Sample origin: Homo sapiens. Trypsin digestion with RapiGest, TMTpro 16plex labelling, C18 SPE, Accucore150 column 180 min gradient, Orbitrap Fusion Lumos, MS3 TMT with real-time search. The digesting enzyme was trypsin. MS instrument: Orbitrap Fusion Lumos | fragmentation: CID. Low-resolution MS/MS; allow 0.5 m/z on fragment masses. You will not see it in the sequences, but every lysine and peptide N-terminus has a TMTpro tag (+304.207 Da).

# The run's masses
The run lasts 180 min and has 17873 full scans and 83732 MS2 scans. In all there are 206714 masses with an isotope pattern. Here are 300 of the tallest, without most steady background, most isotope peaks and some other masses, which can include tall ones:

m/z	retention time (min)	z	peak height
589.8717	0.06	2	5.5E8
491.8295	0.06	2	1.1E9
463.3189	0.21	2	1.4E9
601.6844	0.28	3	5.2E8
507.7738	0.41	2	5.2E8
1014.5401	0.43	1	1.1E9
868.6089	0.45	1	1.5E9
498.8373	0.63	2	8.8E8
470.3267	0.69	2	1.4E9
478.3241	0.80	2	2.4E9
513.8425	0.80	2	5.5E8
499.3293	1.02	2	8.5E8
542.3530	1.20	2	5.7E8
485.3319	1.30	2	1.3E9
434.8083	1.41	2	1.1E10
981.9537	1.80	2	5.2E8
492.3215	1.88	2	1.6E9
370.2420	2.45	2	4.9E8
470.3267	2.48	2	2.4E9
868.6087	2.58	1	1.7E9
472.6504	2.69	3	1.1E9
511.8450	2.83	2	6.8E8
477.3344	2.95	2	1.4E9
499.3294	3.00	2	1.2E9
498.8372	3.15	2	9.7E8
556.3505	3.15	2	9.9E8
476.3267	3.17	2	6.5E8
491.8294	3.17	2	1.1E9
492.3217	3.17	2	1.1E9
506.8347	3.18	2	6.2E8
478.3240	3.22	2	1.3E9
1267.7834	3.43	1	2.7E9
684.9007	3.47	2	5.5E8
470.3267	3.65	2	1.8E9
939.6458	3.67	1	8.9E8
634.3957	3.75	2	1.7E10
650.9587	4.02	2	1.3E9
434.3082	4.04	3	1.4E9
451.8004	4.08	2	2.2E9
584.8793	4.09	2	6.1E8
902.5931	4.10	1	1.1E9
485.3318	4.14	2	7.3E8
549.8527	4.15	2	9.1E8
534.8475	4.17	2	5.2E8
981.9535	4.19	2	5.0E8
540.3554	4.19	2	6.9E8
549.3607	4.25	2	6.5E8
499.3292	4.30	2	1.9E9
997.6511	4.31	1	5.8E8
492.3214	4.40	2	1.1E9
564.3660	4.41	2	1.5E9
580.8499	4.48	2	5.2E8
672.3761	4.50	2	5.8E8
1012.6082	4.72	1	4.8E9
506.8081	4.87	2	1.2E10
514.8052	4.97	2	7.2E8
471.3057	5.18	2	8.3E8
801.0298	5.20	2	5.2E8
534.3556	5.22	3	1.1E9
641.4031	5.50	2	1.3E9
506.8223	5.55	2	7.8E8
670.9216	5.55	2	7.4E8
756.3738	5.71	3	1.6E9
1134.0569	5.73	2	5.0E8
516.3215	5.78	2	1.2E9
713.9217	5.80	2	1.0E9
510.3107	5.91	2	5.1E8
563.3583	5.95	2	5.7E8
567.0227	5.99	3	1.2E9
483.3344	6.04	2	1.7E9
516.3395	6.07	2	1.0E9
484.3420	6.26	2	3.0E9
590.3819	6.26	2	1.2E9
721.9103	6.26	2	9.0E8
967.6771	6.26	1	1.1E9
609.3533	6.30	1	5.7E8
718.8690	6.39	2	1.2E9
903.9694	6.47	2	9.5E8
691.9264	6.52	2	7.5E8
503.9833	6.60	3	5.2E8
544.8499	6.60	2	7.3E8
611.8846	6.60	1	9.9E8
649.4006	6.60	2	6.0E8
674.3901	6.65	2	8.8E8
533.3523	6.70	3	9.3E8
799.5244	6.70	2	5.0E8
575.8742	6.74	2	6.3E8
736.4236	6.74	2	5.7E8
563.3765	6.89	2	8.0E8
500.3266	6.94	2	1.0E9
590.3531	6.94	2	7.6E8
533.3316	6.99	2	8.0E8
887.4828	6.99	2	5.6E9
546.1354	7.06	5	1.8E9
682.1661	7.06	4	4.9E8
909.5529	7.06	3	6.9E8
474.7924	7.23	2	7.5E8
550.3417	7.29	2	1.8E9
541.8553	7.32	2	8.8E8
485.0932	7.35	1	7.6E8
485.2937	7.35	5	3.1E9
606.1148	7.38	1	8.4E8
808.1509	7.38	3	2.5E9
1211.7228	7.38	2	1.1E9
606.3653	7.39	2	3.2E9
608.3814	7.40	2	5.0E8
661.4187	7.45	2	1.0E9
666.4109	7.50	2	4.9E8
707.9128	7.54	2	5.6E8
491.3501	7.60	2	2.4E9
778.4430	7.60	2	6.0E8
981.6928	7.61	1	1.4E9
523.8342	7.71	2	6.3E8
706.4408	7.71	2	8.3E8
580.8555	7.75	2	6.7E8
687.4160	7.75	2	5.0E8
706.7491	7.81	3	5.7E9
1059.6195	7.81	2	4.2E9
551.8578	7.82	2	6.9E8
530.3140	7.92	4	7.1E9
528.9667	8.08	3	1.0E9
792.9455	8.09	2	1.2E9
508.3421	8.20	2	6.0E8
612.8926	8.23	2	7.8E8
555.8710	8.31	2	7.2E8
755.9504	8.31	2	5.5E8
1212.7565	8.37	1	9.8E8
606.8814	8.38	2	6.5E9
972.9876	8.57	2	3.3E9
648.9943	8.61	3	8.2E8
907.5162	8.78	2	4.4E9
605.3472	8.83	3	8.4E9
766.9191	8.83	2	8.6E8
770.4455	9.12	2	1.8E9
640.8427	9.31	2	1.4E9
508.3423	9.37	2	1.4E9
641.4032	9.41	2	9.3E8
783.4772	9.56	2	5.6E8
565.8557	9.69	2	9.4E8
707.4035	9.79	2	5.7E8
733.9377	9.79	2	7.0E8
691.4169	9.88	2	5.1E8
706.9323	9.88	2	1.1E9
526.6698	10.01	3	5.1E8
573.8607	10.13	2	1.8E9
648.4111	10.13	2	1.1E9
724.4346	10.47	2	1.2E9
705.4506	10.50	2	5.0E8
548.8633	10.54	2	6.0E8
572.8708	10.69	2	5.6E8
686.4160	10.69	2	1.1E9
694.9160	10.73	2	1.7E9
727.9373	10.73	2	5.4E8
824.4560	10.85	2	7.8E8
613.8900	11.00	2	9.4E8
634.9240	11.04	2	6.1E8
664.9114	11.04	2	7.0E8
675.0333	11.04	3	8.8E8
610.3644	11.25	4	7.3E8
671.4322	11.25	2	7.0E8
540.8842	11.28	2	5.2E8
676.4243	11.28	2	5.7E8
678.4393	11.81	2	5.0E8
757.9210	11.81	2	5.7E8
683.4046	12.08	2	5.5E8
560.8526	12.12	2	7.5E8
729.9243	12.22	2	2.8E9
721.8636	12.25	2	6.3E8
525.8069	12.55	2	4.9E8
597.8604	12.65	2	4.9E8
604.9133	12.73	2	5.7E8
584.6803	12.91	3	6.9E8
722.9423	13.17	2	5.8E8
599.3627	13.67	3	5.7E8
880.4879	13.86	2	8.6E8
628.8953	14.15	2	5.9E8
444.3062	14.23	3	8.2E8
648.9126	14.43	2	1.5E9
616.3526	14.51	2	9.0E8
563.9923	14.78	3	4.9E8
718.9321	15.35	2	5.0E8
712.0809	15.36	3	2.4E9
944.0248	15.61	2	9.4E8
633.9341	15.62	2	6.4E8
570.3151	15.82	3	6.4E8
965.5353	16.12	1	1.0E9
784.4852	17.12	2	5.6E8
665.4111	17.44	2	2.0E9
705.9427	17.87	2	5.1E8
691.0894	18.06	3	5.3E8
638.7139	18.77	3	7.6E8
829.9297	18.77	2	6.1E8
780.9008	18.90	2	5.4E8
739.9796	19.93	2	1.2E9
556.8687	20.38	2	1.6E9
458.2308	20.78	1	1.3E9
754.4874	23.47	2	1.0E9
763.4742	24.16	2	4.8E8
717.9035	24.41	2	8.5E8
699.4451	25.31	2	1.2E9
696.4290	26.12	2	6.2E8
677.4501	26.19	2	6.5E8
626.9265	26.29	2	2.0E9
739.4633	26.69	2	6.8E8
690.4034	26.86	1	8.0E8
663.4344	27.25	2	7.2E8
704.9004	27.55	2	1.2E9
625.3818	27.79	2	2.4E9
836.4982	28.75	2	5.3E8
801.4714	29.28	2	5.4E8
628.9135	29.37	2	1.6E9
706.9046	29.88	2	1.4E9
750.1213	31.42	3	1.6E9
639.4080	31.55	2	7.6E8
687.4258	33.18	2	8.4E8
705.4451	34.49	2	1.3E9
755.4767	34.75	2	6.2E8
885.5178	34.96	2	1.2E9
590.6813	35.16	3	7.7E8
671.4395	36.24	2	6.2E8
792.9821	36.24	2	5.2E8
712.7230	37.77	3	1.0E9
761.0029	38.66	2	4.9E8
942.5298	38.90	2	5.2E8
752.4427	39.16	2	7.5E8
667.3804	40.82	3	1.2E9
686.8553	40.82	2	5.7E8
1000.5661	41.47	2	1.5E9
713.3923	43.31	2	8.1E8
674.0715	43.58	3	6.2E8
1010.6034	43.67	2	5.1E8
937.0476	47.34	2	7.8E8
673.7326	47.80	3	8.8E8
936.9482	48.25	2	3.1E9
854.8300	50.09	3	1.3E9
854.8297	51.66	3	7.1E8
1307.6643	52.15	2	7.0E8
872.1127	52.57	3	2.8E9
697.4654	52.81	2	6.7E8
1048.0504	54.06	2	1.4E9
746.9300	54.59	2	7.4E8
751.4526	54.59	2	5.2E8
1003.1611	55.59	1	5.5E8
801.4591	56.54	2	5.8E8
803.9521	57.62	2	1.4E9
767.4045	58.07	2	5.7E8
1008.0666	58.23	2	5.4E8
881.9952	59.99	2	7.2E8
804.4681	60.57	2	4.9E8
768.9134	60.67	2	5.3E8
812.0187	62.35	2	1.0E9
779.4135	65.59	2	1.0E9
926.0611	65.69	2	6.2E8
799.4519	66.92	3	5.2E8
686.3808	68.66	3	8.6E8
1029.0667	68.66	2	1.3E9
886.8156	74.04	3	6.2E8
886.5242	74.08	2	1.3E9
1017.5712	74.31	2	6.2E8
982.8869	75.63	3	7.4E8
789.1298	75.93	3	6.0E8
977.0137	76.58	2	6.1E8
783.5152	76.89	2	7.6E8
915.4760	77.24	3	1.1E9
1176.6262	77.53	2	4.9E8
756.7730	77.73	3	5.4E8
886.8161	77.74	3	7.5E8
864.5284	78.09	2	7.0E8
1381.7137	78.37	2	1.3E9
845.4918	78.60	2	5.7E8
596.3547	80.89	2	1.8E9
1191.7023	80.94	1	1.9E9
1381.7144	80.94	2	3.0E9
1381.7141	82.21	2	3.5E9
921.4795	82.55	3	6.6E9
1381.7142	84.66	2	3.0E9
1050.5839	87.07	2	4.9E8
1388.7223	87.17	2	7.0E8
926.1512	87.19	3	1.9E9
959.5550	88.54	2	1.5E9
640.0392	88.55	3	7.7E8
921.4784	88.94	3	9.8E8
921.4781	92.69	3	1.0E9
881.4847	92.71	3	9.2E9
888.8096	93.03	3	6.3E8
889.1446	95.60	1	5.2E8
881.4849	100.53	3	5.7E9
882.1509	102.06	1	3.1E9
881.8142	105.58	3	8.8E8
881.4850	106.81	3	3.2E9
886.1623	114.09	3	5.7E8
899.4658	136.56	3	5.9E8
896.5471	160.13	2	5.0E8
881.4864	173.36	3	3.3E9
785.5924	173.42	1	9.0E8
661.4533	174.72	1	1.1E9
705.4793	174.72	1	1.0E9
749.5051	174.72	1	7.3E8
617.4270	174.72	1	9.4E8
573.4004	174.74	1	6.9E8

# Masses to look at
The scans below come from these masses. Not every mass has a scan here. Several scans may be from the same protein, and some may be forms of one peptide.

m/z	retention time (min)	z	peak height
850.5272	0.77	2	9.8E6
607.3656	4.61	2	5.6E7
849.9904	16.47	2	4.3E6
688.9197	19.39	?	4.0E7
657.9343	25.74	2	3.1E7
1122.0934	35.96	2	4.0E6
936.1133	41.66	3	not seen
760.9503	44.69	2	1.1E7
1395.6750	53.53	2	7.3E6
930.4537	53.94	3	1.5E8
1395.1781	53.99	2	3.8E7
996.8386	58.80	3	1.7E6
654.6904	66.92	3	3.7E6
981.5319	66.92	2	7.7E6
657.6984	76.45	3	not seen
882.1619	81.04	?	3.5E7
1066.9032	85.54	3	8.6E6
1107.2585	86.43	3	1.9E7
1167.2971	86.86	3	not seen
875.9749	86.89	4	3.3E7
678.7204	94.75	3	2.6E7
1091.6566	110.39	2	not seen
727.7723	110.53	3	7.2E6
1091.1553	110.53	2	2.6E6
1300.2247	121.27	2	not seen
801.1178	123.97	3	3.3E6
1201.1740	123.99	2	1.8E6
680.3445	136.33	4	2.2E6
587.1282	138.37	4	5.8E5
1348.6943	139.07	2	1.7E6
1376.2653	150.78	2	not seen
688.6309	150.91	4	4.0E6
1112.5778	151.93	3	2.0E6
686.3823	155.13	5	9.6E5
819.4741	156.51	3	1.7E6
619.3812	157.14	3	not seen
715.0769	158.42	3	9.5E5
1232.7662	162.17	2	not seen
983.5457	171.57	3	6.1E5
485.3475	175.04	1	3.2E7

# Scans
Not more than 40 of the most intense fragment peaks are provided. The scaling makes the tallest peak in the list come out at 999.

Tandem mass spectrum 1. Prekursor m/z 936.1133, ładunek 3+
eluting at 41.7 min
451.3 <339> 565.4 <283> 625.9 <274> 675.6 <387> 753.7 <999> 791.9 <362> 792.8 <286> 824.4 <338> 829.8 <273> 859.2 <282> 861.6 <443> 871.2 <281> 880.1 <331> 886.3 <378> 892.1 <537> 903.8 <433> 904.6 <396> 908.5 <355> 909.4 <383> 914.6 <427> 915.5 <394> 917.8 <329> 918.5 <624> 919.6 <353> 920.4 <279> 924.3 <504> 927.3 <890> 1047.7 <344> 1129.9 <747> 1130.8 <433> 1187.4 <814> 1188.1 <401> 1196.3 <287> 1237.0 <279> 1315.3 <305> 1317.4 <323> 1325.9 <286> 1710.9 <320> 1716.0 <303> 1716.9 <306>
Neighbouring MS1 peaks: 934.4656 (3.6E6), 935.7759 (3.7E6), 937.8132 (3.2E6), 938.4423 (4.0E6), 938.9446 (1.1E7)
Peptide: DNLTLWTSDM(+15.99)Q(+0.98)GDGEEQNK (25%) or DNLTLWTSDM(+15.99)QGDGEEQ(+0.98)NK (20%) or DNLTLWTSDM(+15.99)QGDGEEQNK with an M+1 precursor (5%) or anything else (50%)
Annotated peaks for the first candidate:
ion	m/z
y1	451.3
y2	565.4
y12^2+	829.8
b5	861.6
b6	1047.7
y3-H2O or b9^2+	675.6

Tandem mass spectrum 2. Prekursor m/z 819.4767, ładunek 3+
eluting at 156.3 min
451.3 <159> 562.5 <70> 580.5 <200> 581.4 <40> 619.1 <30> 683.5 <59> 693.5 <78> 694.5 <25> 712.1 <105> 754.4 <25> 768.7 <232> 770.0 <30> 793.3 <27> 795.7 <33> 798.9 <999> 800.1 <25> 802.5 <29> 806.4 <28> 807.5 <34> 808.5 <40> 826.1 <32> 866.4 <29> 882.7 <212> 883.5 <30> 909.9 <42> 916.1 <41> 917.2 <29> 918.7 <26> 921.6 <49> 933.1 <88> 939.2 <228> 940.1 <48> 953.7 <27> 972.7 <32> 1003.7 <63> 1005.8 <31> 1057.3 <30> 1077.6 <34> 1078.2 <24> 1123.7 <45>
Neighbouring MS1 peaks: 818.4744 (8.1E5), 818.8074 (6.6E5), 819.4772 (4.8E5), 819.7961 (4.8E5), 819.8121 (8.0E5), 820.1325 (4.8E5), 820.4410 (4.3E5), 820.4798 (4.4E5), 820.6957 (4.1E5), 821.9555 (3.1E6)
Peptide: IYDITNVLEGIDLIEK (90%)
Annotated peaks:
ion	m/z
y1	451.3
y2	580.5
y3	693.5
y5	921.6
b7	1123.7
b8^2+	619.1
b9^2+	683.5
b10^2+	712.1
b11^2+	768.7
b12^2+	826.1
b13^2+	882.7
b14^2+	939.2
b15^2+	1003.7
y3 iso1	694.5

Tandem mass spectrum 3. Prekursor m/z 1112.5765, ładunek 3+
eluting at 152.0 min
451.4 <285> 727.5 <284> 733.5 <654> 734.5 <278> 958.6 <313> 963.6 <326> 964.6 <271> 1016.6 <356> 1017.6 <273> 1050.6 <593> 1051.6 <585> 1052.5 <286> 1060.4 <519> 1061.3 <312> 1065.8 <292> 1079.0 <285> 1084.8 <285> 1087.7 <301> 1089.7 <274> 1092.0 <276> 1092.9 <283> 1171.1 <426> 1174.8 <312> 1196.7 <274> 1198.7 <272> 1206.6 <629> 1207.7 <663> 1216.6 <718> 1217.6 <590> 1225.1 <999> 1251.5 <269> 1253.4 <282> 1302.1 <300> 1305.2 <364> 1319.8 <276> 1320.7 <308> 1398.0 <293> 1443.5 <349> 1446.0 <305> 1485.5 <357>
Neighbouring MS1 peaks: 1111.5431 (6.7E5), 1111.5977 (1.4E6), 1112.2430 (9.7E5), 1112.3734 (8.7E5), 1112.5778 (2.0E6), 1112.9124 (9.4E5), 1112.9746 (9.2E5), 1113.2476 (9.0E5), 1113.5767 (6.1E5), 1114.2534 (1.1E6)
Peptide: AENNPWVTPIADQFQ(+0.98)LGVSHVFEYIR (40%) or AENNPWVTPIADQ(+0.98)FQLGVSHVFEYIR (30%) or AENNPWVTPIADQFQLGVSHVFEYIR with an M+1 precursor (10%) or anything else (20%)
Annotated peaks for the first candidate:
ion	m/z
y3	451.4
y5	727.5
y7	963.6
y8	1050.6
y10	1206.6
y11	1319.8
y18^2+	1060.4
y22^2+	1302.1
b4	733.5
b6	1016.6
b8	1216.6
b16^2+	1065.8
b21^2+	1305.2
b23^2+	1443.5
b8-H2O	1198.7
b4 iso1	734.5
b6 iso1	1017.6
b8 iso1	1217.6

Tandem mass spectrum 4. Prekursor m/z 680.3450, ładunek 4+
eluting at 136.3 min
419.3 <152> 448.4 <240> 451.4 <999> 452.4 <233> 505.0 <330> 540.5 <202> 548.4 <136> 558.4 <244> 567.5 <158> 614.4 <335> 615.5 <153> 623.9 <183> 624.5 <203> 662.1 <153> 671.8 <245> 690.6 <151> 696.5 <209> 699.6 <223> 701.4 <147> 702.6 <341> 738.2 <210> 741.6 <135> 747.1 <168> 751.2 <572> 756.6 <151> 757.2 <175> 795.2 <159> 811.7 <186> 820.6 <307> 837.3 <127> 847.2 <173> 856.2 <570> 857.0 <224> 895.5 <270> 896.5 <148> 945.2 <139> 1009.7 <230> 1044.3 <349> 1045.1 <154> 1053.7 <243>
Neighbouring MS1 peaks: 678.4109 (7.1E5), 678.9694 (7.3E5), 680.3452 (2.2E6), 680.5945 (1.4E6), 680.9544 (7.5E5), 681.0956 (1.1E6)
Peptide: AAFDDAIAELDTLSEESYK with a sodium ion in place of a proton (+21.982 Da); the site is not settled (40%) or anything else (60%)
Annotated peaks:
ion	m/z
y1	451.4
y2	614.4
y3	701.4
y9^2+	699.6
y11^2+	820.6
y12^2+	856.2
b6	895.5
b7^2+	505.0
b15^2+	945.2
b16^2+	1009.7
b17-H2O^2+	1044.3
a2	419.3
y1 iso1	452.4
y2 iso1	615.5
b6 iso1	896.5

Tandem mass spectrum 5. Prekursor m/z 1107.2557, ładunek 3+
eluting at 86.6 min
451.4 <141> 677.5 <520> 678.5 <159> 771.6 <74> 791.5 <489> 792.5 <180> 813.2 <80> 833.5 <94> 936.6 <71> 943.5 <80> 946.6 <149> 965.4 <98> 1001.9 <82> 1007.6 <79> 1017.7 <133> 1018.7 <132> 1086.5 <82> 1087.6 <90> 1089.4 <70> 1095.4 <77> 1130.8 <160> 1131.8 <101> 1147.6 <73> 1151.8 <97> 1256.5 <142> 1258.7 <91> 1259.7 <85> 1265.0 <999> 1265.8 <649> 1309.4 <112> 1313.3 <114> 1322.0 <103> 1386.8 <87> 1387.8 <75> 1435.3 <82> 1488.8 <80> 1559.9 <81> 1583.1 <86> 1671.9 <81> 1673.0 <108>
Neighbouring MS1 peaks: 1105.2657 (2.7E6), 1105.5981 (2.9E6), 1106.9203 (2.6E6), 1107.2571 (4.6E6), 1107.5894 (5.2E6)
Peptide: EAGSALLALQ(+0.98)QTALQEDQENINPEK (50%) or EAGSALLALQQ(+0.98)TALQEDQENINPEK (40%) or anything else (10%)
Annotated peaks for the first candidate:
ion	m/z
y1	451.4
y3	677.5
y4	791.5
y6	1018.7
y7	1147.6
y16^2+	1095.4
b6	833.5
b7	946.6
b8	1017.7
b9	1130.8
b11	1387.8
b12	1488.8
b13	1559.9
b14	1673.0
b16^2+	965.4
b19^2+	1151.8
b21^2+	1265.0
y8-NH3	1258.7
b13-H2O^2+	771.6
b21-H2O^2+	1256.5
b22-H2O^2+	1313.3
y3 iso1	678.5
y4 iso1	792.5
b9 iso1	1131.8

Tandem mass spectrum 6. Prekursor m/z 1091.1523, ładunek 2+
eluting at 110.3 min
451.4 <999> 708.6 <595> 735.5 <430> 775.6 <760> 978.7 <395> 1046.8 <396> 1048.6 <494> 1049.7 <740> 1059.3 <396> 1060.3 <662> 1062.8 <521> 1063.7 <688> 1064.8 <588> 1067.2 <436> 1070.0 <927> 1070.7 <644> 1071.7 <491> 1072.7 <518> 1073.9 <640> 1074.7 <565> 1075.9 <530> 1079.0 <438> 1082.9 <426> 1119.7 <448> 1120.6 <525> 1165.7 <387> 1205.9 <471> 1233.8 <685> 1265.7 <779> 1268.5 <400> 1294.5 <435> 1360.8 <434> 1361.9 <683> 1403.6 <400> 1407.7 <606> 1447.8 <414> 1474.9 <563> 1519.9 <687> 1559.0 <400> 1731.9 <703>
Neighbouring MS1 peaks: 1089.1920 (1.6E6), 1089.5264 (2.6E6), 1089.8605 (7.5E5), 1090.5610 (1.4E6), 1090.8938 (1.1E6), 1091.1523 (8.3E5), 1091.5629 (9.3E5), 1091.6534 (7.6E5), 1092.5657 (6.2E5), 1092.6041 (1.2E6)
Peptide: TLTDELAALQITGVK (90%)
Annotated peaks:
ion	m/z
y1	451.4
y4	708.6
y7	1062.8
b4	735.5
b7	1048.6
b8	1119.7
b10	1360.8

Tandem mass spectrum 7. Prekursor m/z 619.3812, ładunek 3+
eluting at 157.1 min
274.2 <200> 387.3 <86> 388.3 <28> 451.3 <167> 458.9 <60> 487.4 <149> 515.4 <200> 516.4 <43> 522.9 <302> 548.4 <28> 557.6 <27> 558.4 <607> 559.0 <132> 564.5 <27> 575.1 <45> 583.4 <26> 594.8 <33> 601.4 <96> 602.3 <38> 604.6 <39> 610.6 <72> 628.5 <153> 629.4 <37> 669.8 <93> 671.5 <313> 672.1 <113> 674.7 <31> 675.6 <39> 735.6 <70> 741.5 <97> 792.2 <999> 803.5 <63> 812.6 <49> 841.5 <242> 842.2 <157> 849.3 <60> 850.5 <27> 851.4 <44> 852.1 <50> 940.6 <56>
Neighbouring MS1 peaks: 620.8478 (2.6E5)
Peptide: AAGLGELGAALLQLVR (90%)
Annotated peaks:
ion	m/z
y2	274.2
y3	387.3
y4	515.4
y5	628.5
y6	741.5
y7	812.6
y9	940.6
b6	803.5
b8^2+	487.4
b9^2+	522.9
b10^2+	558.4
b12^2+	671.5
b13^2+	735.6
b14^2+	792.2
b15^2+	841.5
y3 iso1	388.3
y4 iso1	516.4
y5 iso1	629.4

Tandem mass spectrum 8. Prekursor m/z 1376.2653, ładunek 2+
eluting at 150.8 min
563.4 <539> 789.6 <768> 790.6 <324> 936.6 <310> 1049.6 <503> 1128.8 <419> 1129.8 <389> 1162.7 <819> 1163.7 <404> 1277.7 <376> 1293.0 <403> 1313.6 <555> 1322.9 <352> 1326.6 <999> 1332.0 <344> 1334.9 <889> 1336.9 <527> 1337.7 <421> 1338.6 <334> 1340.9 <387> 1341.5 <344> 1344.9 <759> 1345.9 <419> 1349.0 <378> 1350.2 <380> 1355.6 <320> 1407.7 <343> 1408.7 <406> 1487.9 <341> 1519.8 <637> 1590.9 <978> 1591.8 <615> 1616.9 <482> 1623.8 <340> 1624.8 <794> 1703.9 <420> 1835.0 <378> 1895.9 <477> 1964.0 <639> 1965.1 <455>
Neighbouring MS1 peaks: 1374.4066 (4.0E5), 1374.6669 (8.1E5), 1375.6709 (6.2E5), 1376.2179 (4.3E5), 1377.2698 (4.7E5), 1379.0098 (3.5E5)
Peptide: ILGGVISAISEAAAQYNPEPPPPR (60%) or anything else (40%)
Annotated peaks:
ion	m/z
y5	563.4
y7	789.6
y12	1336.9
y13	1407.7
y15	1623.8
b9	1128.8
b11	1344.9
y7 iso1	790.6
y12 iso1	1337.7
b11 iso1	1345.9

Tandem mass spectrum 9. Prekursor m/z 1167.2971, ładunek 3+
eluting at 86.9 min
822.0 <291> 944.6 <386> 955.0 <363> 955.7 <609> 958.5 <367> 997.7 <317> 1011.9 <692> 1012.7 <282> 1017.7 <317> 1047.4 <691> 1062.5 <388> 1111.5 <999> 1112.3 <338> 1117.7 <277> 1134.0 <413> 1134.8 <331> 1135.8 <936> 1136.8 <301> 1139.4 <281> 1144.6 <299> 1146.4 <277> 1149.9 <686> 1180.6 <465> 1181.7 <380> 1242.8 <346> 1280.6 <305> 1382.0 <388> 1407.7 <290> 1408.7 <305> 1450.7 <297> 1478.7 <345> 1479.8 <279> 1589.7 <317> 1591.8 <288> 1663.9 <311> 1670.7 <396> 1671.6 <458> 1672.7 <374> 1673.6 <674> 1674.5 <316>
Peptide: FIKPLSNAYHELAQVYSTNNPSELR (99%)
Annotated peaks:
ion	m/z
y9	1017.7
y10	1180.6
y12	1407.7
y13	1478.7
y14	1591.8
b3	997.7
b9^2+	822.0
b12^2+	1011.9
b13^2+	1047.4
b14^2+	1111.5
b20^2+	1450.7
b24^2+	1663.9
y10 iso1	1181.7
y13 iso1	1479.8

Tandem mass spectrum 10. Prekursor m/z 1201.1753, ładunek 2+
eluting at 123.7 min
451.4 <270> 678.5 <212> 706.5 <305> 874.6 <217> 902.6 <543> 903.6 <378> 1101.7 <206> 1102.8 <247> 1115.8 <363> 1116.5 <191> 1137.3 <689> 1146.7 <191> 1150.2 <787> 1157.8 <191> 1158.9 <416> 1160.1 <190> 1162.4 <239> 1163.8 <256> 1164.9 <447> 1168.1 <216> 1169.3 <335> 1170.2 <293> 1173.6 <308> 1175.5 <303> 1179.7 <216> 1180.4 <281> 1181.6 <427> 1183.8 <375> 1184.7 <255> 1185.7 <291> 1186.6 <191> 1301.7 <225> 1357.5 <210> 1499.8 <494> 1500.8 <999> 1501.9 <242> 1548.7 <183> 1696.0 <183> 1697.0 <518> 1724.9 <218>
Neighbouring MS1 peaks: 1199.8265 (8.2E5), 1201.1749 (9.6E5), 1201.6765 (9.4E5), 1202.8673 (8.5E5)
Peptide: VSSQPVPWDFYINLK (90%)
Annotated peaks:
ion	m/z
y1	451.4
y3	678.5
y6	1101.7
y9	1499.8
y11	1696.0
b4	706.5
b6	902.6
b8	1185.7
a6	874.6
b6 iso1	903.6
b8 iso1	1186.6

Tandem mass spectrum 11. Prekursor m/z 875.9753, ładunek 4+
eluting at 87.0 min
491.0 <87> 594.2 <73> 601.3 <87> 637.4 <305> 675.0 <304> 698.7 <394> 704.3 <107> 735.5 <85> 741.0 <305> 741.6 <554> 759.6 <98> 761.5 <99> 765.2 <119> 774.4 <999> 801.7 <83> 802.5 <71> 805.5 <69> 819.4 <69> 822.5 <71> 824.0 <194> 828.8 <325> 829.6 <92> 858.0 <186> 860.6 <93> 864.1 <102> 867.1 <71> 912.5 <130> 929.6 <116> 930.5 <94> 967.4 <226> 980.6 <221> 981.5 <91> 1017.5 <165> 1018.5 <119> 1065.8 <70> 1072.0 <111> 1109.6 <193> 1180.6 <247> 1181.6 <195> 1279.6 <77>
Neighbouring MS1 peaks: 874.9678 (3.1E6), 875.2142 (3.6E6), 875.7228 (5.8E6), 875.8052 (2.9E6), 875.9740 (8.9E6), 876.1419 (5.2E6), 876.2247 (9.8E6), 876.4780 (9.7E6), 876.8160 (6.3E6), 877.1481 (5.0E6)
Peptide: FIKPLSN(+0.98)AYHELAQVYSTNNPSELR (60%) or FIKPLSNAYHELAQVYSTNNPSELR with an M+1 precursor (30%)
Annotated peaks for the first candidate:
ion	m/z
y5	601.3
y9	1017.5
y10	1180.6
y11	1279.6
y12^2+	704.3
y16^2+	929.6
b8^2+	741.0
b9^2+	822.5
b13^3+	698.7
b15^3+	774.4
b16^3+	828.8
b17^3+	858.0
b23^3+	1072.0
y8-H2O	912.5
b3-NH3	980.6
b3-NH3 iso1	981.5
y9 iso1	1018.5
y10 iso1	1181.6

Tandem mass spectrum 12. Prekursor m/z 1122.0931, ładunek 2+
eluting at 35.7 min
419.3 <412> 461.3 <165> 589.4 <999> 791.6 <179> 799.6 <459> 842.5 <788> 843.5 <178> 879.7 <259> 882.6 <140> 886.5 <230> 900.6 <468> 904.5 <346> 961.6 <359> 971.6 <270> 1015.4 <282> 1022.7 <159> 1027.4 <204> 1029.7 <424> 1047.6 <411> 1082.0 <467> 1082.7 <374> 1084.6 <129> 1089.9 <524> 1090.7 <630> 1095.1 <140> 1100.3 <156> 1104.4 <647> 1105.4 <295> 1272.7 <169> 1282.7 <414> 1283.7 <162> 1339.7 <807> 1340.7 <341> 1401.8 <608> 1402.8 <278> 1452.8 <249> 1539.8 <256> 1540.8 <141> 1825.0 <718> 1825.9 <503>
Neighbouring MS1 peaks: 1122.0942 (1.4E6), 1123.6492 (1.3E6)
Peptide: NPSTSLGPTLEPEEVVNR (90%)
Annotated peaks:
ion	m/z
y7	842.5
y8	971.6
y9	1084.6
y11	1282.7
y12	1339.7
y13	1452.8
y14	1539.8
y17	1825.0
b1	419.3
b5	791.6
b6	904.5
b7	961.6
b10	1272.7
b11	1401.8
b6-H2O	886.5
y7 iso1	843.5
y11 iso1	1283.7
y12 iso1	1340.7
b11 iso1	1402.8
y14 iso1	1540.8
y17 iso1	1825.9

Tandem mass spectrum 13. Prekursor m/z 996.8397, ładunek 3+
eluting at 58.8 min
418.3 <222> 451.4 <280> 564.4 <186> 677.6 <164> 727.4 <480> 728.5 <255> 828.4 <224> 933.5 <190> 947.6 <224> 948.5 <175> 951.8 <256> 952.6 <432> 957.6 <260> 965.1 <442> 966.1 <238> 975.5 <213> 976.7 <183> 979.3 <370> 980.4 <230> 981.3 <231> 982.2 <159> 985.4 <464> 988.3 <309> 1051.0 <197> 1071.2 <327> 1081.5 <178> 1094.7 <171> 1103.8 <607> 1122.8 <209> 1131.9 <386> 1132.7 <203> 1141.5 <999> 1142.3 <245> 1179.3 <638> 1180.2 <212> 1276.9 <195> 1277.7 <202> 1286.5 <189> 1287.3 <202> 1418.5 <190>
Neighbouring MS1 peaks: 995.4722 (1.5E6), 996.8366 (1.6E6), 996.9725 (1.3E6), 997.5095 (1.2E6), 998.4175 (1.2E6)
Peptide: IIEDGDGAGAGTTVNNLEETPVIENR (60%) or anything else (40%)
Annotated peaks:
ion	m/z
y6	727.4
y7	828.4
b6	947.6
b9	1132.7
b20^2+	1131.9
b20-H2O^2+	1122.8
y3 or b1	418.3
y8 or y18^2+	957.6
b23^2+ or y25^2+	1286.5
y6 iso1	728.5

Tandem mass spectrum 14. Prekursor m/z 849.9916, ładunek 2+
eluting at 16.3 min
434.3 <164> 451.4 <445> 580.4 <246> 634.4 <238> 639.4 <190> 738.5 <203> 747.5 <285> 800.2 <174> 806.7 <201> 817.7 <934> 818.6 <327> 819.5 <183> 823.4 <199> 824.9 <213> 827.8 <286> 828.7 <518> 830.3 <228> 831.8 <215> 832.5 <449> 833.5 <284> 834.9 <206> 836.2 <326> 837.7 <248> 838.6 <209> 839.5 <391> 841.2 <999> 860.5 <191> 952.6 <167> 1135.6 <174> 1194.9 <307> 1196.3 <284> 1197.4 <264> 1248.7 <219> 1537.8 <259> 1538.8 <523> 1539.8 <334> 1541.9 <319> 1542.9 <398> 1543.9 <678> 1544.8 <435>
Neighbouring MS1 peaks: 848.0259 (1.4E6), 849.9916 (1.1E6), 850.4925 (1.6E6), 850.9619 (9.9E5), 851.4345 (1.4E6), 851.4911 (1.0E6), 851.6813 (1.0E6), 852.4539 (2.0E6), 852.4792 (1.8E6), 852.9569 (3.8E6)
Peptide: EAELLTSAEK (99%)
Annotated peaks:
ion	m/z
y1	451.4
y2	580.4
y4	738.5
y5	839.5
y6	952.6
y8	1194.9
b1	434.3
b3	634.4
b4	747.5
b5	860.5
b9	1248.7
precursor-H2O^2+	841.2

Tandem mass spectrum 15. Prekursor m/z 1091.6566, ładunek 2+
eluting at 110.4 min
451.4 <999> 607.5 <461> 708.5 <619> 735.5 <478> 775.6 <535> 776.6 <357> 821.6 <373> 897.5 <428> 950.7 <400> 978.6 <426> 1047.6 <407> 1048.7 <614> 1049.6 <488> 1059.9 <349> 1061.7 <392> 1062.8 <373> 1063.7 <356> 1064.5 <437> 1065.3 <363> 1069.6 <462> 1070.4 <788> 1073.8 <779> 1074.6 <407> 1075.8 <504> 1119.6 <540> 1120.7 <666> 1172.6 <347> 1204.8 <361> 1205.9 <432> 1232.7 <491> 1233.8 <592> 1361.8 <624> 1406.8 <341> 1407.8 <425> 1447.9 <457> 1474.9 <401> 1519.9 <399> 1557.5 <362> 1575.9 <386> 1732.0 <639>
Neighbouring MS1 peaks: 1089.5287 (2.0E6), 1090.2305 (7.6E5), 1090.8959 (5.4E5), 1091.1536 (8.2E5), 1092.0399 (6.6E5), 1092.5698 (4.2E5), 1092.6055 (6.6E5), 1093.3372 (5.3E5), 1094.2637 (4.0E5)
Compared with scan 6, the neutral mass is about 1.01 Da heavier. The peaks in common include that scan's b4, b7, b8, y1 and y4.
Peptide: TLTDELAALQ(+0.98)ITGVK (90%)
Annotated peaks:
ion	m/z
y1	451.4
y3	607.5
y4	708.5
y5	821.6
y6	950.7
y7	1063.7
y9	1205.9
y11	1447.9
b4	735.5
b7	1048.7
b8	1119.6
b9	1232.7
b10	1361.8
b11	1474.9
b12	1575.9
b14	1732.0
b7 iso1	1049.6

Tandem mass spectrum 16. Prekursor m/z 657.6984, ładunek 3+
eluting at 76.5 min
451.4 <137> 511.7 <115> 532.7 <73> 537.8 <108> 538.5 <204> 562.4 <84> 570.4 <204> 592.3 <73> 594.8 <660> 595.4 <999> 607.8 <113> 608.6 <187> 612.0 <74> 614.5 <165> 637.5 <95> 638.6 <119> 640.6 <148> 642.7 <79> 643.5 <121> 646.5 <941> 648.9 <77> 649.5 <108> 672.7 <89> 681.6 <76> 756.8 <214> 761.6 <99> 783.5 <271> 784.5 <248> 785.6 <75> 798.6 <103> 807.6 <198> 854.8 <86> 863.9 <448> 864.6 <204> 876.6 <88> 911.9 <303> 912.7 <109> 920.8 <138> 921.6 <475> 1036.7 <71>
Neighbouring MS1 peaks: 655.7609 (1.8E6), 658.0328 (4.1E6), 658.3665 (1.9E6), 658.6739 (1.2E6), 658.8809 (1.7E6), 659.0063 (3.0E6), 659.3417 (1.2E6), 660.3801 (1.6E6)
Peptide: YHGVSLLNPPETLNL (99%)
Annotated peaks:
ion	m/z
y7	783.5
b7^2+	537.8
b8^2+	594.8
b9^2+	643.5
b11^2+	756.8
b13^2+	863.9
b14^2+	920.8

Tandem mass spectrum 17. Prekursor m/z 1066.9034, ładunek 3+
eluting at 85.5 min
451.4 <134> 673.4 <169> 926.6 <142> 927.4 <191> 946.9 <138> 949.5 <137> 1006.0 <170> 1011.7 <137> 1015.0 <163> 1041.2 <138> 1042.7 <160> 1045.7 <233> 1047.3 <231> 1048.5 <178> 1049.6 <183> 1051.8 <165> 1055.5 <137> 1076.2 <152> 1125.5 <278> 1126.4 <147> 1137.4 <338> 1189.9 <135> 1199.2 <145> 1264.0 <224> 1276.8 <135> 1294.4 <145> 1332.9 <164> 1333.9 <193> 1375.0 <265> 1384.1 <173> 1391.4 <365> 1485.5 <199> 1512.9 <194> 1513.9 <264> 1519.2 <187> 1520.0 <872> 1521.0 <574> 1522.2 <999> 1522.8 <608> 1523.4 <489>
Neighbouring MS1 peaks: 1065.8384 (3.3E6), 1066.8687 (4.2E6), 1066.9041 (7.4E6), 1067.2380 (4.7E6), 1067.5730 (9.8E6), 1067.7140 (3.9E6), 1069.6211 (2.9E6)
Peptide: QTLLALEKEEEEEVFESSVPQR (90%)
Annotated peaks:
ion	m/z
y6	673.4
y8	949.5
y19^2+	1276.8
y21^2+	1384.1
b11^2+	946.9
b12^2+	1011.7
b13^2+	1076.2
b14^2+	1125.5
b15^2+	1199.2
b16^2+	1264.0
b21^2+	1512.9
b6-H2O	926.6
b7-H2O	1055.5
b19-H2O^2+	1391.4
a7	1045.7

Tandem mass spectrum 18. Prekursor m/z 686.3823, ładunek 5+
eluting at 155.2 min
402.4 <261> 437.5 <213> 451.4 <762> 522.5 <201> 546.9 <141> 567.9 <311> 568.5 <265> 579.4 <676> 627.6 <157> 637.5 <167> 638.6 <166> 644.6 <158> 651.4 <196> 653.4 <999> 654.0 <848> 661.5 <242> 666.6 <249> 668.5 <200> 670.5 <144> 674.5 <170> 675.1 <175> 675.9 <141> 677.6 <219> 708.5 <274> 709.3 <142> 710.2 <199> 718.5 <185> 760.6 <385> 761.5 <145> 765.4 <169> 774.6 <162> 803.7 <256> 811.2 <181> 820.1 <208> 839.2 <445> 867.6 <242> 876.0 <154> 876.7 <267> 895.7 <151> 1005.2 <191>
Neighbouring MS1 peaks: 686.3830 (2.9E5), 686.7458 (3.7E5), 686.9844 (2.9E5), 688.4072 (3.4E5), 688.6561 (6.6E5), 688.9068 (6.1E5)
Peptide: NLEVLNFFNNQIEELPTQISSLQK with an M+1 precursor (75%) or anything else (25%)
Annotated peaks:
ion	m/z
y1	451.4
y2	579.4
y9^2+	653.4
y10^2+	710.2
y11^2+	774.6
y12^2+	839.2
y13^2+	895.7
b3	661.5
b4	760.6
b7^2+	567.9
b12^2+	876.0
b14^2+	1005.2
y3-H2O	674.5
b4 iso1	761.5

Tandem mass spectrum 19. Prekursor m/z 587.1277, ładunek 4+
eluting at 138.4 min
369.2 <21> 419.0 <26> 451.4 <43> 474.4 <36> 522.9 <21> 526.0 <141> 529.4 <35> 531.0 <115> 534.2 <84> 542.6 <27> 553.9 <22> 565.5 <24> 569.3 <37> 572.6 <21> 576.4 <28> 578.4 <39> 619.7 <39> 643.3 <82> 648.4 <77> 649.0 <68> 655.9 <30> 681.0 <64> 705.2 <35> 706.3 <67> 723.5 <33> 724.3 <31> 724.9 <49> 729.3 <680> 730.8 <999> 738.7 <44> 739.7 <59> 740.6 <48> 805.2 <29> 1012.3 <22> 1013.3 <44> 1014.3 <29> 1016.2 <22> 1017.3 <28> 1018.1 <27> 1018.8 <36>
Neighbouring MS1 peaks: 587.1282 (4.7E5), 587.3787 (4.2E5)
Peptide: KVVDFLLKAIMR (90%)
Annotated peaks:
ion	m/z
y8^2+	648.4
y11^2+	805.2
b4^2+	526.0
b6^2+	655.9
b9^3+	643.3
y11-H2O^3+	531.0

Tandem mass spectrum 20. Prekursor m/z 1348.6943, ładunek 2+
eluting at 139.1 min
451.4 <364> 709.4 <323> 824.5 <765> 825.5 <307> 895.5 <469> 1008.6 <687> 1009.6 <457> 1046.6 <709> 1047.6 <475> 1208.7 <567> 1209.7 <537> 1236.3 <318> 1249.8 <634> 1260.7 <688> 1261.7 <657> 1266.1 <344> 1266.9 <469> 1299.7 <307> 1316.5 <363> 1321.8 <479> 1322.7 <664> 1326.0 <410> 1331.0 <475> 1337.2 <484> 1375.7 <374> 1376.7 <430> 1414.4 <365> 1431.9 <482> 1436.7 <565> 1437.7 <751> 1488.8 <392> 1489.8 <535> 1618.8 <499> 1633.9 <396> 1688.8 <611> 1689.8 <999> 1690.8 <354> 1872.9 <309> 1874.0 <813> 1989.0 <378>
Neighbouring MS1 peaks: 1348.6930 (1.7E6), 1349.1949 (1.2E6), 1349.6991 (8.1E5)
Peptide: AAFDDAIAELDTLSEESYK (99%)
Annotated peaks:
ion	m/z
y1	451.4
y6	1046.6
y8	1260.7
y9	1375.7
y10	1488.8
y12	1688.8
y14	1872.9
b4	709.4
b5	824.5
b6	895.5
b7	1008.6
b9	1208.7
b10	1321.8
b11	1436.7
b5 iso1	825.5
b7 iso1	1009.6
y6 iso1	1047.6
b9 iso1	1209.7
y8 iso1	1261.7

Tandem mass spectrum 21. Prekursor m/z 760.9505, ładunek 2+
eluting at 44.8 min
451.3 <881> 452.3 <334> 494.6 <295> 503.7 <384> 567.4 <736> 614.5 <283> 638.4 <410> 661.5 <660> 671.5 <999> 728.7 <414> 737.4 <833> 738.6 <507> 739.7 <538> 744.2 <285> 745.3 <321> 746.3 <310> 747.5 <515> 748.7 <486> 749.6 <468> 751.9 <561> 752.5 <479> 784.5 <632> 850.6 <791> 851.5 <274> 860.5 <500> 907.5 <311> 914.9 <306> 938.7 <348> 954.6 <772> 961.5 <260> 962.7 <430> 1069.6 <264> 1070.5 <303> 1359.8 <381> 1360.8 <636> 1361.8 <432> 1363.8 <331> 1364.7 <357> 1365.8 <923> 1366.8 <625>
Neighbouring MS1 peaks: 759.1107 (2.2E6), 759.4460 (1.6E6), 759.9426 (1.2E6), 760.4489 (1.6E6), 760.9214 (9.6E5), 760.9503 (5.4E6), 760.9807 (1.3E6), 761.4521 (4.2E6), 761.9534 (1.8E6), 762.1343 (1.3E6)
Peptide: FDAVIGYK (99%)
Annotated peaks:
ion	m/z
y1	451.3
y2	614.5
y3	671.5
y4	784.5
y6	954.6
y7	1069.6
b2	567.4
b3	638.4
b4	737.4
b5	850.6
b6	907.5
b7	1070.5
precursor-H2O^2+	751.9
b5 iso1	851.5

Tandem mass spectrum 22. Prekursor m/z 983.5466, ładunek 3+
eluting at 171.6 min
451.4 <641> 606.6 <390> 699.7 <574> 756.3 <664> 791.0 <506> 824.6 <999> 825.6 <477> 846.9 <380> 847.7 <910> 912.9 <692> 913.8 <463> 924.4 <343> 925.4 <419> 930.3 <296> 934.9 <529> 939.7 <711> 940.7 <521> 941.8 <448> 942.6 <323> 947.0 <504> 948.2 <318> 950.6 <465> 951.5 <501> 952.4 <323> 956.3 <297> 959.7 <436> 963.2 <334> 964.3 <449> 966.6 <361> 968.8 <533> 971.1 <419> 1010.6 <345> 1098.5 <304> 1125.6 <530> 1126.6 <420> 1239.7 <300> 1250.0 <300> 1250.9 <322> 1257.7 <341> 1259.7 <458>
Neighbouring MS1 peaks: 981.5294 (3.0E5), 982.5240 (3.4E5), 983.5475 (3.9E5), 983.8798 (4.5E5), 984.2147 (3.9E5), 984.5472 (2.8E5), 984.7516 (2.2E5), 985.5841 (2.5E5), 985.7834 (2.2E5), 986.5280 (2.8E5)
Peptide: VESLAM(+15.99)FLGELSLIDADPYLK (90%)
Annotated peaks:
ion	m/z
y1	451.4
y4	824.6
y5	939.7
y6	1010.6
y7	1125.6
b6	951.5
b10^2+	699.7
b14^2+	912.9
b20^2+	1250.0
y4 iso1	825.6
y5 iso1	940.7
b6 iso1	952.4
y7 iso1	1126.6

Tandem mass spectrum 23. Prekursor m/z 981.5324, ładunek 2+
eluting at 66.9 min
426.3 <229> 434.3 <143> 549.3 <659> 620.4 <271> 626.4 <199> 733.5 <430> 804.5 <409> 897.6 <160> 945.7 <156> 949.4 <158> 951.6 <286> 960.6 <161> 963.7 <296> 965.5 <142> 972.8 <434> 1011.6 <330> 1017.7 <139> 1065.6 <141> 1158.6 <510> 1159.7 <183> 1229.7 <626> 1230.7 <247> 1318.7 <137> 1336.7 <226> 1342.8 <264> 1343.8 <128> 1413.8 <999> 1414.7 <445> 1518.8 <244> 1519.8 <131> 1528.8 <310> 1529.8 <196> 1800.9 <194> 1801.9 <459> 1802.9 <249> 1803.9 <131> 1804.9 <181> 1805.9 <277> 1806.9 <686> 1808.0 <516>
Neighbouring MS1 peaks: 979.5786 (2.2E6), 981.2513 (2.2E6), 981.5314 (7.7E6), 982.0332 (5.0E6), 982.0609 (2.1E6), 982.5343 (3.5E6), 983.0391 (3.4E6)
Peptide: EDALAFNSAISLPGPR (99%)
Annotated peaks:
ion	m/z
y4	426.3
y6	626.4
y9	897.6
y10	1011.6
y11	1158.6
y12	1229.7
y13	1342.8
y14	1413.8
y15	1528.8
b1	434.3
b2	549.3
b3	620.4
b4	733.5
b5	804.5
b6	951.6
b7	1065.6
b10	1336.7
b10-H2O	1318.7
b12-H2O	1518.8
precursor-H2O^2+	972.8
y11 iso1	1159.7
y12 iso1	1230.7
y13 iso1	1343.8
y14 iso1	1414.7
y15 iso1	1529.8

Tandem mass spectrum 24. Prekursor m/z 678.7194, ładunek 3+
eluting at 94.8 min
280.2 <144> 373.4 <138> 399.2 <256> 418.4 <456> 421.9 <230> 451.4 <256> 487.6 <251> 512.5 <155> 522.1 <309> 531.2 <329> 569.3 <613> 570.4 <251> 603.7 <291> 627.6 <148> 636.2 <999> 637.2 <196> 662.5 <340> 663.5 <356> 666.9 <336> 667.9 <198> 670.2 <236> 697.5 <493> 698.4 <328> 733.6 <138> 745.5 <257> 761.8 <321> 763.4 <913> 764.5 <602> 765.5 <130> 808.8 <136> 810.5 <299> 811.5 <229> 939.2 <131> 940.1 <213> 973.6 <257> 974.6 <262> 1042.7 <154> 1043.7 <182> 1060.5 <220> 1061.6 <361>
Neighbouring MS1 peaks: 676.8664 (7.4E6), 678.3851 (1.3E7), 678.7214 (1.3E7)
Peptide: LPFTPLSYIQ(+0.98)GLSHR (90%)
Annotated peaks:
ion	m/z
y3	399.2
y5	569.3
y6	698.4
y8	974.6
y9	1061.6
y11^2+	636.2
b1	418.4
b3	662.5
b4	763.4
b6	973.6
b7	1060.5
b10^2+	733.6
b11^2+	761.8
y11-H2O^2+	627.6
b4-H2O	745.5
b7-H2O	1042.7
y8^2+ or b6^2+	487.6
y9^2+ or b7^2+	531.2
y5 iso1	570.4

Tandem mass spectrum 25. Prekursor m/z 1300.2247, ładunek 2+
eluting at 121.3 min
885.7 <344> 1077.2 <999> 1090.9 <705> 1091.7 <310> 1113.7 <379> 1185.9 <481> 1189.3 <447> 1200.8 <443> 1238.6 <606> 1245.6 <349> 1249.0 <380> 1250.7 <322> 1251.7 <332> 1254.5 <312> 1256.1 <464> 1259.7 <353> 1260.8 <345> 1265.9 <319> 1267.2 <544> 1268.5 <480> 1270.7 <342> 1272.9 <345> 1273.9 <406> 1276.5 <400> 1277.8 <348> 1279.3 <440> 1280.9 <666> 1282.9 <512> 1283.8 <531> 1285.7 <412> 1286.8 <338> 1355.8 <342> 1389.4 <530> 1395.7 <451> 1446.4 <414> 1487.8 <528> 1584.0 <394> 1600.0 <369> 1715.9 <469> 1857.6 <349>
Peptide: none found

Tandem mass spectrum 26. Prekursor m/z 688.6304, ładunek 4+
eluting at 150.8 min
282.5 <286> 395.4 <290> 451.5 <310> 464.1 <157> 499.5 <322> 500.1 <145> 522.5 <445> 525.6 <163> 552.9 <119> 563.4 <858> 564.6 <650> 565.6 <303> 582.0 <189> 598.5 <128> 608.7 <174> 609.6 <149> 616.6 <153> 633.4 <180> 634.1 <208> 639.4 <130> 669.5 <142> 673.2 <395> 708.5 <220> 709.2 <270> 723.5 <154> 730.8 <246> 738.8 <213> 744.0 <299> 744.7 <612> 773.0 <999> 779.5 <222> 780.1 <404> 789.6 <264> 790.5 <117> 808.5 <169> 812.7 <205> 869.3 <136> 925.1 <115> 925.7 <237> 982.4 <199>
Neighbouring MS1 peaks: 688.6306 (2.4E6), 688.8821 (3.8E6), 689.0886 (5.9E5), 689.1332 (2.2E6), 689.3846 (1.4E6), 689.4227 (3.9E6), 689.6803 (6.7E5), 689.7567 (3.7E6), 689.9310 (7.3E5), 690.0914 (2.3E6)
Peptide: ILGGVISAISEAAAQYNPEPPPPR (90%)
Annotated peaks:
ion	m/z
y5	563.4
y5^2+	282.5
y7	789.6
y7^2+	395.4
y11^2+	633.4
y15^2+	812.7
y16^2+	869.3
b11^2+	673.2
b12^2+	708.5
b13^2+	744.0
b14^2+	779.5
b16^2+	925.1
b17^2+	982.4
y7 iso1	790.5

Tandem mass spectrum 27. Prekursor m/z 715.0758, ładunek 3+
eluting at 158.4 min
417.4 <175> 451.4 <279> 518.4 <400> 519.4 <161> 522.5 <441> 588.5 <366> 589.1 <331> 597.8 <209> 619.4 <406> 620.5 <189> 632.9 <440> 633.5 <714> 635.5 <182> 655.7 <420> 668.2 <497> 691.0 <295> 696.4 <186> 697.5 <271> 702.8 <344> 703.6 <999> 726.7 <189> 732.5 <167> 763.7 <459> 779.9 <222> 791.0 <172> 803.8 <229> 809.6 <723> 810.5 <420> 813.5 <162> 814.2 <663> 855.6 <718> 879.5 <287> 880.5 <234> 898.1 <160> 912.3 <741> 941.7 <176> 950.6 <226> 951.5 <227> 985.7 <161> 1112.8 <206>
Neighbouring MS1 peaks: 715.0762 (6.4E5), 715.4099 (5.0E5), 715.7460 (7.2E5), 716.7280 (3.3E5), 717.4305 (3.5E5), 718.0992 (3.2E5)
Peptide: MIFIPSSIAFLTTLER (99%)
Annotated peaks:
ion	m/z
y3	417.4
y4	518.4
y5	619.4
y6	732.5
y7	879.5
y8	950.6
y12^2+	668.2
b3	696.4
b4	809.6
b8^2+	597.8
b9^2+	632.9
b12^2+	813.5
b8-H2O^2+	588.5
b10-H2O^2+	697.5
y4 iso1	519.4
y5 iso1	620.5
b4 iso1	810.5

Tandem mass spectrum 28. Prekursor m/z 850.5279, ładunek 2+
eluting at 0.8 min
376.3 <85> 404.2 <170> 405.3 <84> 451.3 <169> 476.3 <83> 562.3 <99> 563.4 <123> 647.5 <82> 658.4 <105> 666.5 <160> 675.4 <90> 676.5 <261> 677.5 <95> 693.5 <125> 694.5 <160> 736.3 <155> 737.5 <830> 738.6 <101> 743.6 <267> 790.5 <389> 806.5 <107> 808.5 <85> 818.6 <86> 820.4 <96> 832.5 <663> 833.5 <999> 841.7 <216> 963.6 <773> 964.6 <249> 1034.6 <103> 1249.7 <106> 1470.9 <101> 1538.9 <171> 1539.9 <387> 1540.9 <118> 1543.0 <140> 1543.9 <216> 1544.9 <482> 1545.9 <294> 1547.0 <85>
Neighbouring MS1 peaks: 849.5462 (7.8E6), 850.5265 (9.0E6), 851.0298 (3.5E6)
Peptide: KPAESQK (75%) or anything else (25%)
Annotated peaks:
ion	m/z
y1	451.3
y3	666.5
y6	963.6
b1	737.5
b4	1034.6
b6	1249.7
y2-NH3	562.3
a2	806.5
precursor-H2O^2+	841.7
b1 iso1	738.6
y6 iso1	964.6

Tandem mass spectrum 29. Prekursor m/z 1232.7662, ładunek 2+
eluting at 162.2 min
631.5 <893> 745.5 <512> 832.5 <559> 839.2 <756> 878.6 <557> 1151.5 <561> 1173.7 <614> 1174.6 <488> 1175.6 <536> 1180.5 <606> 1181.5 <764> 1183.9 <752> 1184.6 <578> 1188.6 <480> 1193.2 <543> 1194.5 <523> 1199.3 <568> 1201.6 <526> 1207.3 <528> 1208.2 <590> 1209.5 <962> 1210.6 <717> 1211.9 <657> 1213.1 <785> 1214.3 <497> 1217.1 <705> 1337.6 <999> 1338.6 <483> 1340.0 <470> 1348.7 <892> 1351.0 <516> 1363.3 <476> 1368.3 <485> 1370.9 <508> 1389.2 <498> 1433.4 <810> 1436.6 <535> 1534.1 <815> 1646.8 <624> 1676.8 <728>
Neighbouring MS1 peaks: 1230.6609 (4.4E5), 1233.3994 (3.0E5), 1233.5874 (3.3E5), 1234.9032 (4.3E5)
Peptide: no confident match

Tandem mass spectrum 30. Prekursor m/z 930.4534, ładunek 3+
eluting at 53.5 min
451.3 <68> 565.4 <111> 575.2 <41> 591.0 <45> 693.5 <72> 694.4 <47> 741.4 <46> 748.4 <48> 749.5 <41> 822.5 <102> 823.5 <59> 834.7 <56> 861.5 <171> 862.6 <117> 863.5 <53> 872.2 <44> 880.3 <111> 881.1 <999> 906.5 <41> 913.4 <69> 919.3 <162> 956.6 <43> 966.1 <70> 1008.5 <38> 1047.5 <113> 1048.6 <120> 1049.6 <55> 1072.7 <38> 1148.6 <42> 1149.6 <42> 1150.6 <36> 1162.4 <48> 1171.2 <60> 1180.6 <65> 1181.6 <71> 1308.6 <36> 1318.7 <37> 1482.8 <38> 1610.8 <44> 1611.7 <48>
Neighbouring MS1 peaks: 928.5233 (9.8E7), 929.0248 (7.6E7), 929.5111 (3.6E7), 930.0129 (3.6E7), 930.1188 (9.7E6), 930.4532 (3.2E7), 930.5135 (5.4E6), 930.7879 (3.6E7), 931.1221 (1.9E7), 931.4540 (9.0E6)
Peptide: DNLTLWTSDMQGDGEEQNK (99%)
Annotated peaks:
ion	m/z
y1	451.3
y2	565.4
y3	693.5
y4	822.5
y6	1008.5
y8	1180.6
y8^2+	591.0
y9	1308.6
y13^2+	872.2
b4	748.4
b5	861.5
b6	1047.5
b7	1148.6
b10^2+	741.4
y4 iso1	823.5
b5 iso1	862.6

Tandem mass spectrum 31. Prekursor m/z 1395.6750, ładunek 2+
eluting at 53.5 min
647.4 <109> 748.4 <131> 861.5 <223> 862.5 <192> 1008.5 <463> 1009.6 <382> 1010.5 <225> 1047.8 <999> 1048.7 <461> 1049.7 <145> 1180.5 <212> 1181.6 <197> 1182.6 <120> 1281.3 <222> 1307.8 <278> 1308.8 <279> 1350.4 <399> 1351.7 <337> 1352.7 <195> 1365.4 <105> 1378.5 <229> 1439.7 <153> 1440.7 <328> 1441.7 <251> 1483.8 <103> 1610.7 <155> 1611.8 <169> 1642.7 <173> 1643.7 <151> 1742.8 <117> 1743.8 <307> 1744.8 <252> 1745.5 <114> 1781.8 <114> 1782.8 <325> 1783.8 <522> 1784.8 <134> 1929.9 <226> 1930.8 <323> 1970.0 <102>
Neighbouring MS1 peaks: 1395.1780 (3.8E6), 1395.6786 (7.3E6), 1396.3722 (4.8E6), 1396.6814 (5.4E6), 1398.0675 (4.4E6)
Peptide: DNLTLWTSDMQ(+0.98)GDGEEQNK (40%) or DNLTLWTSDMQGDGEEQN(+0.98)K (5%) or DNLTLWTSDMQGDGEEQ(+0.98)NK (5%) or anything else (50%)
Annotated peaks for the first candidate:
ion	m/z
y6	1008.5
y8	1180.5
y10	1440.7
y12	1642.7
y13	1743.8
y14	1929.9
b3	647.4
b4	748.4
b5	861.5
b11	1610.7
b13	1782.8
y8 iso1	1181.6
y10 iso1	1441.7
b11 iso1	1611.8
y12 iso1	1643.7
y13 iso1	1744.8
y14 iso1	1930.8

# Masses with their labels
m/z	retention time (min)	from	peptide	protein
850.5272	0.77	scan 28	KPAESQK (uncertain)	CCNA2, if the peptide is right
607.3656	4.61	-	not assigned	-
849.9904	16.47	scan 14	EAELLTSAEK	BUB1B
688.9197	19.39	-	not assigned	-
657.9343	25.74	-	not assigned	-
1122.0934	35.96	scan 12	NPSTSLGPTLEPEEVVNR	HSD17B11
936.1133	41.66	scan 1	DNLTLWTSDM(+15.99)Q(+0.98)GDGEEQNK (only a guess)	YWHAE, if the peptide is right
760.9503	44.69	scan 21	FDAVIGYK	HSD17B11
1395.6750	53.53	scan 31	DNLTLWTSDMQ(+0.98)GDGEEQNK (only a guess)	YWHAE, if the peptide is right
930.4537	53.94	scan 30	DNLTLWTSDMQGDGEEQNK	YWHAE
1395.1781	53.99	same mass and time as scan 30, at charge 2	DNLTLWTSDMQGDGEEQNK	YWHAE
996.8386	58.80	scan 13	IIEDGDGAGAGTTVNNLEETPVIENR (uncertain)	PCM1, if the peptide is right
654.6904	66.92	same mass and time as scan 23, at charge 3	EDALAFNSAISLPGPR	CCNA2
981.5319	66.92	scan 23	EDALAFNSAISLPGPR	CCNA2
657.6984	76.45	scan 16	YHGVSLLNPPETLNL	CCNA2
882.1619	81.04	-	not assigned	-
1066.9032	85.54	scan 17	QTLLALEKEEEEEVFESSVPQR	BUB1B
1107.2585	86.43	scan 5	EAGSALLALQ(+0.98)QTALQEDQENINPEK (site uncertain)	CCNA2
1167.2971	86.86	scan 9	FIKPLSNAYHELAQVYSTNNPSELR	COPS3
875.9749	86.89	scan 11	FIKPLSN(+0.98)AYHELAQVYSTNNPSELR (uncertain)	COPS3
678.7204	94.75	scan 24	LPFTPLSYIQ(+0.98)GLSHR	TMCO1
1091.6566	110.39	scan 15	TLTDELAALQ(+0.98)ITGVK	HSD17B11
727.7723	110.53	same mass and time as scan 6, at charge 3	TLTDELAALQITGVK	HSD17B11
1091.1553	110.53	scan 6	TLTDELAALQITGVK	HSD17B11
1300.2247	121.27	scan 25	not assigned	-
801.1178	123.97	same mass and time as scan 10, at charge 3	VSSQPVPWDFYINLK	BUB1B
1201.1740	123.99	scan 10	VSSQPVPWDFYINLK	BUB1B
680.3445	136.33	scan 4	AAFDDAIAELDTLSEESYK plus a sodium ion in place of a proton (+21.982 Da), site not determined (only a guess)	YWHAE, if the peptide is right
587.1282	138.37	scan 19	KVVDFLLKAIMR	LPCAT1
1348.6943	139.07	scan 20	AAFDDAIAELDTLSEESYK	YWHAE
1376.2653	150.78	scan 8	ILGGVISAISEAAAQYNPEPPPPR (uncertain)	CAPNS1, if the peptide is right
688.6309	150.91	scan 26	ILGGVISAISEAAAQYNPEPPPPR	CAPNS1
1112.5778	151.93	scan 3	AENNPWVTPIADQFQ(+0.98)LGVSHVFEYIR (only a guess)	RSU1, if the peptide is right
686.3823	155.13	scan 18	NLEVLNFFNNQIEELPTQISSLQK with an M+1 precursor (uncertain)	RSU1, if the peptide is right
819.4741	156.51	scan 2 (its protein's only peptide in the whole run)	IYDITNVLEGIDLIEK	E2F5 (rests on one peptide)
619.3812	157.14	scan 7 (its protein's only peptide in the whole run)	AAGLGELGAALLQLVR	ESRRA (rests on one peptide)
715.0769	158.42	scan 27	MIFIPSSIAFLTTLER	HSD17B11
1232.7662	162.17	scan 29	not assigned	-
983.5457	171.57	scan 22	VESLAM(+15.99)FLGELSLIDADPYLK	CCNA2
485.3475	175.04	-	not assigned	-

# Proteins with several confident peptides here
- Scans 5, 16, 22 and 23: 4 peptides of Cyclin-A2 (CCNA2, P20248). These scans cover residues 13-37, 123-138, 329-349 and 418-432 of its 432 residues. Scan 28 may belong here too.
- Scans 6, 12, 15, 21 and 27: 4 peptides of Estradiol 17-beta-dehydrogenase 11 (HSD17B11, Q8NBQ5). These scans cover residues 198-212, 228-245, 256-271 and 289-296 of its 300 residues.
- Scans 10, 14 and 17: 3 peptides of Mitotic checkpoint serine/threonine-protein kinase BUB1 beta (BUB1B, O60566). These scans cover residues 203-224, 429-438 and 796-810 of its 1050 residues.
- Scans 20 and 30: 2 peptides of 14-3-3 protein epsilon (YWHAE, P62258). These scans cover residues 197-215 and 226-244 of its 255 residues. Scans 1, 4 and 31 may belong here too.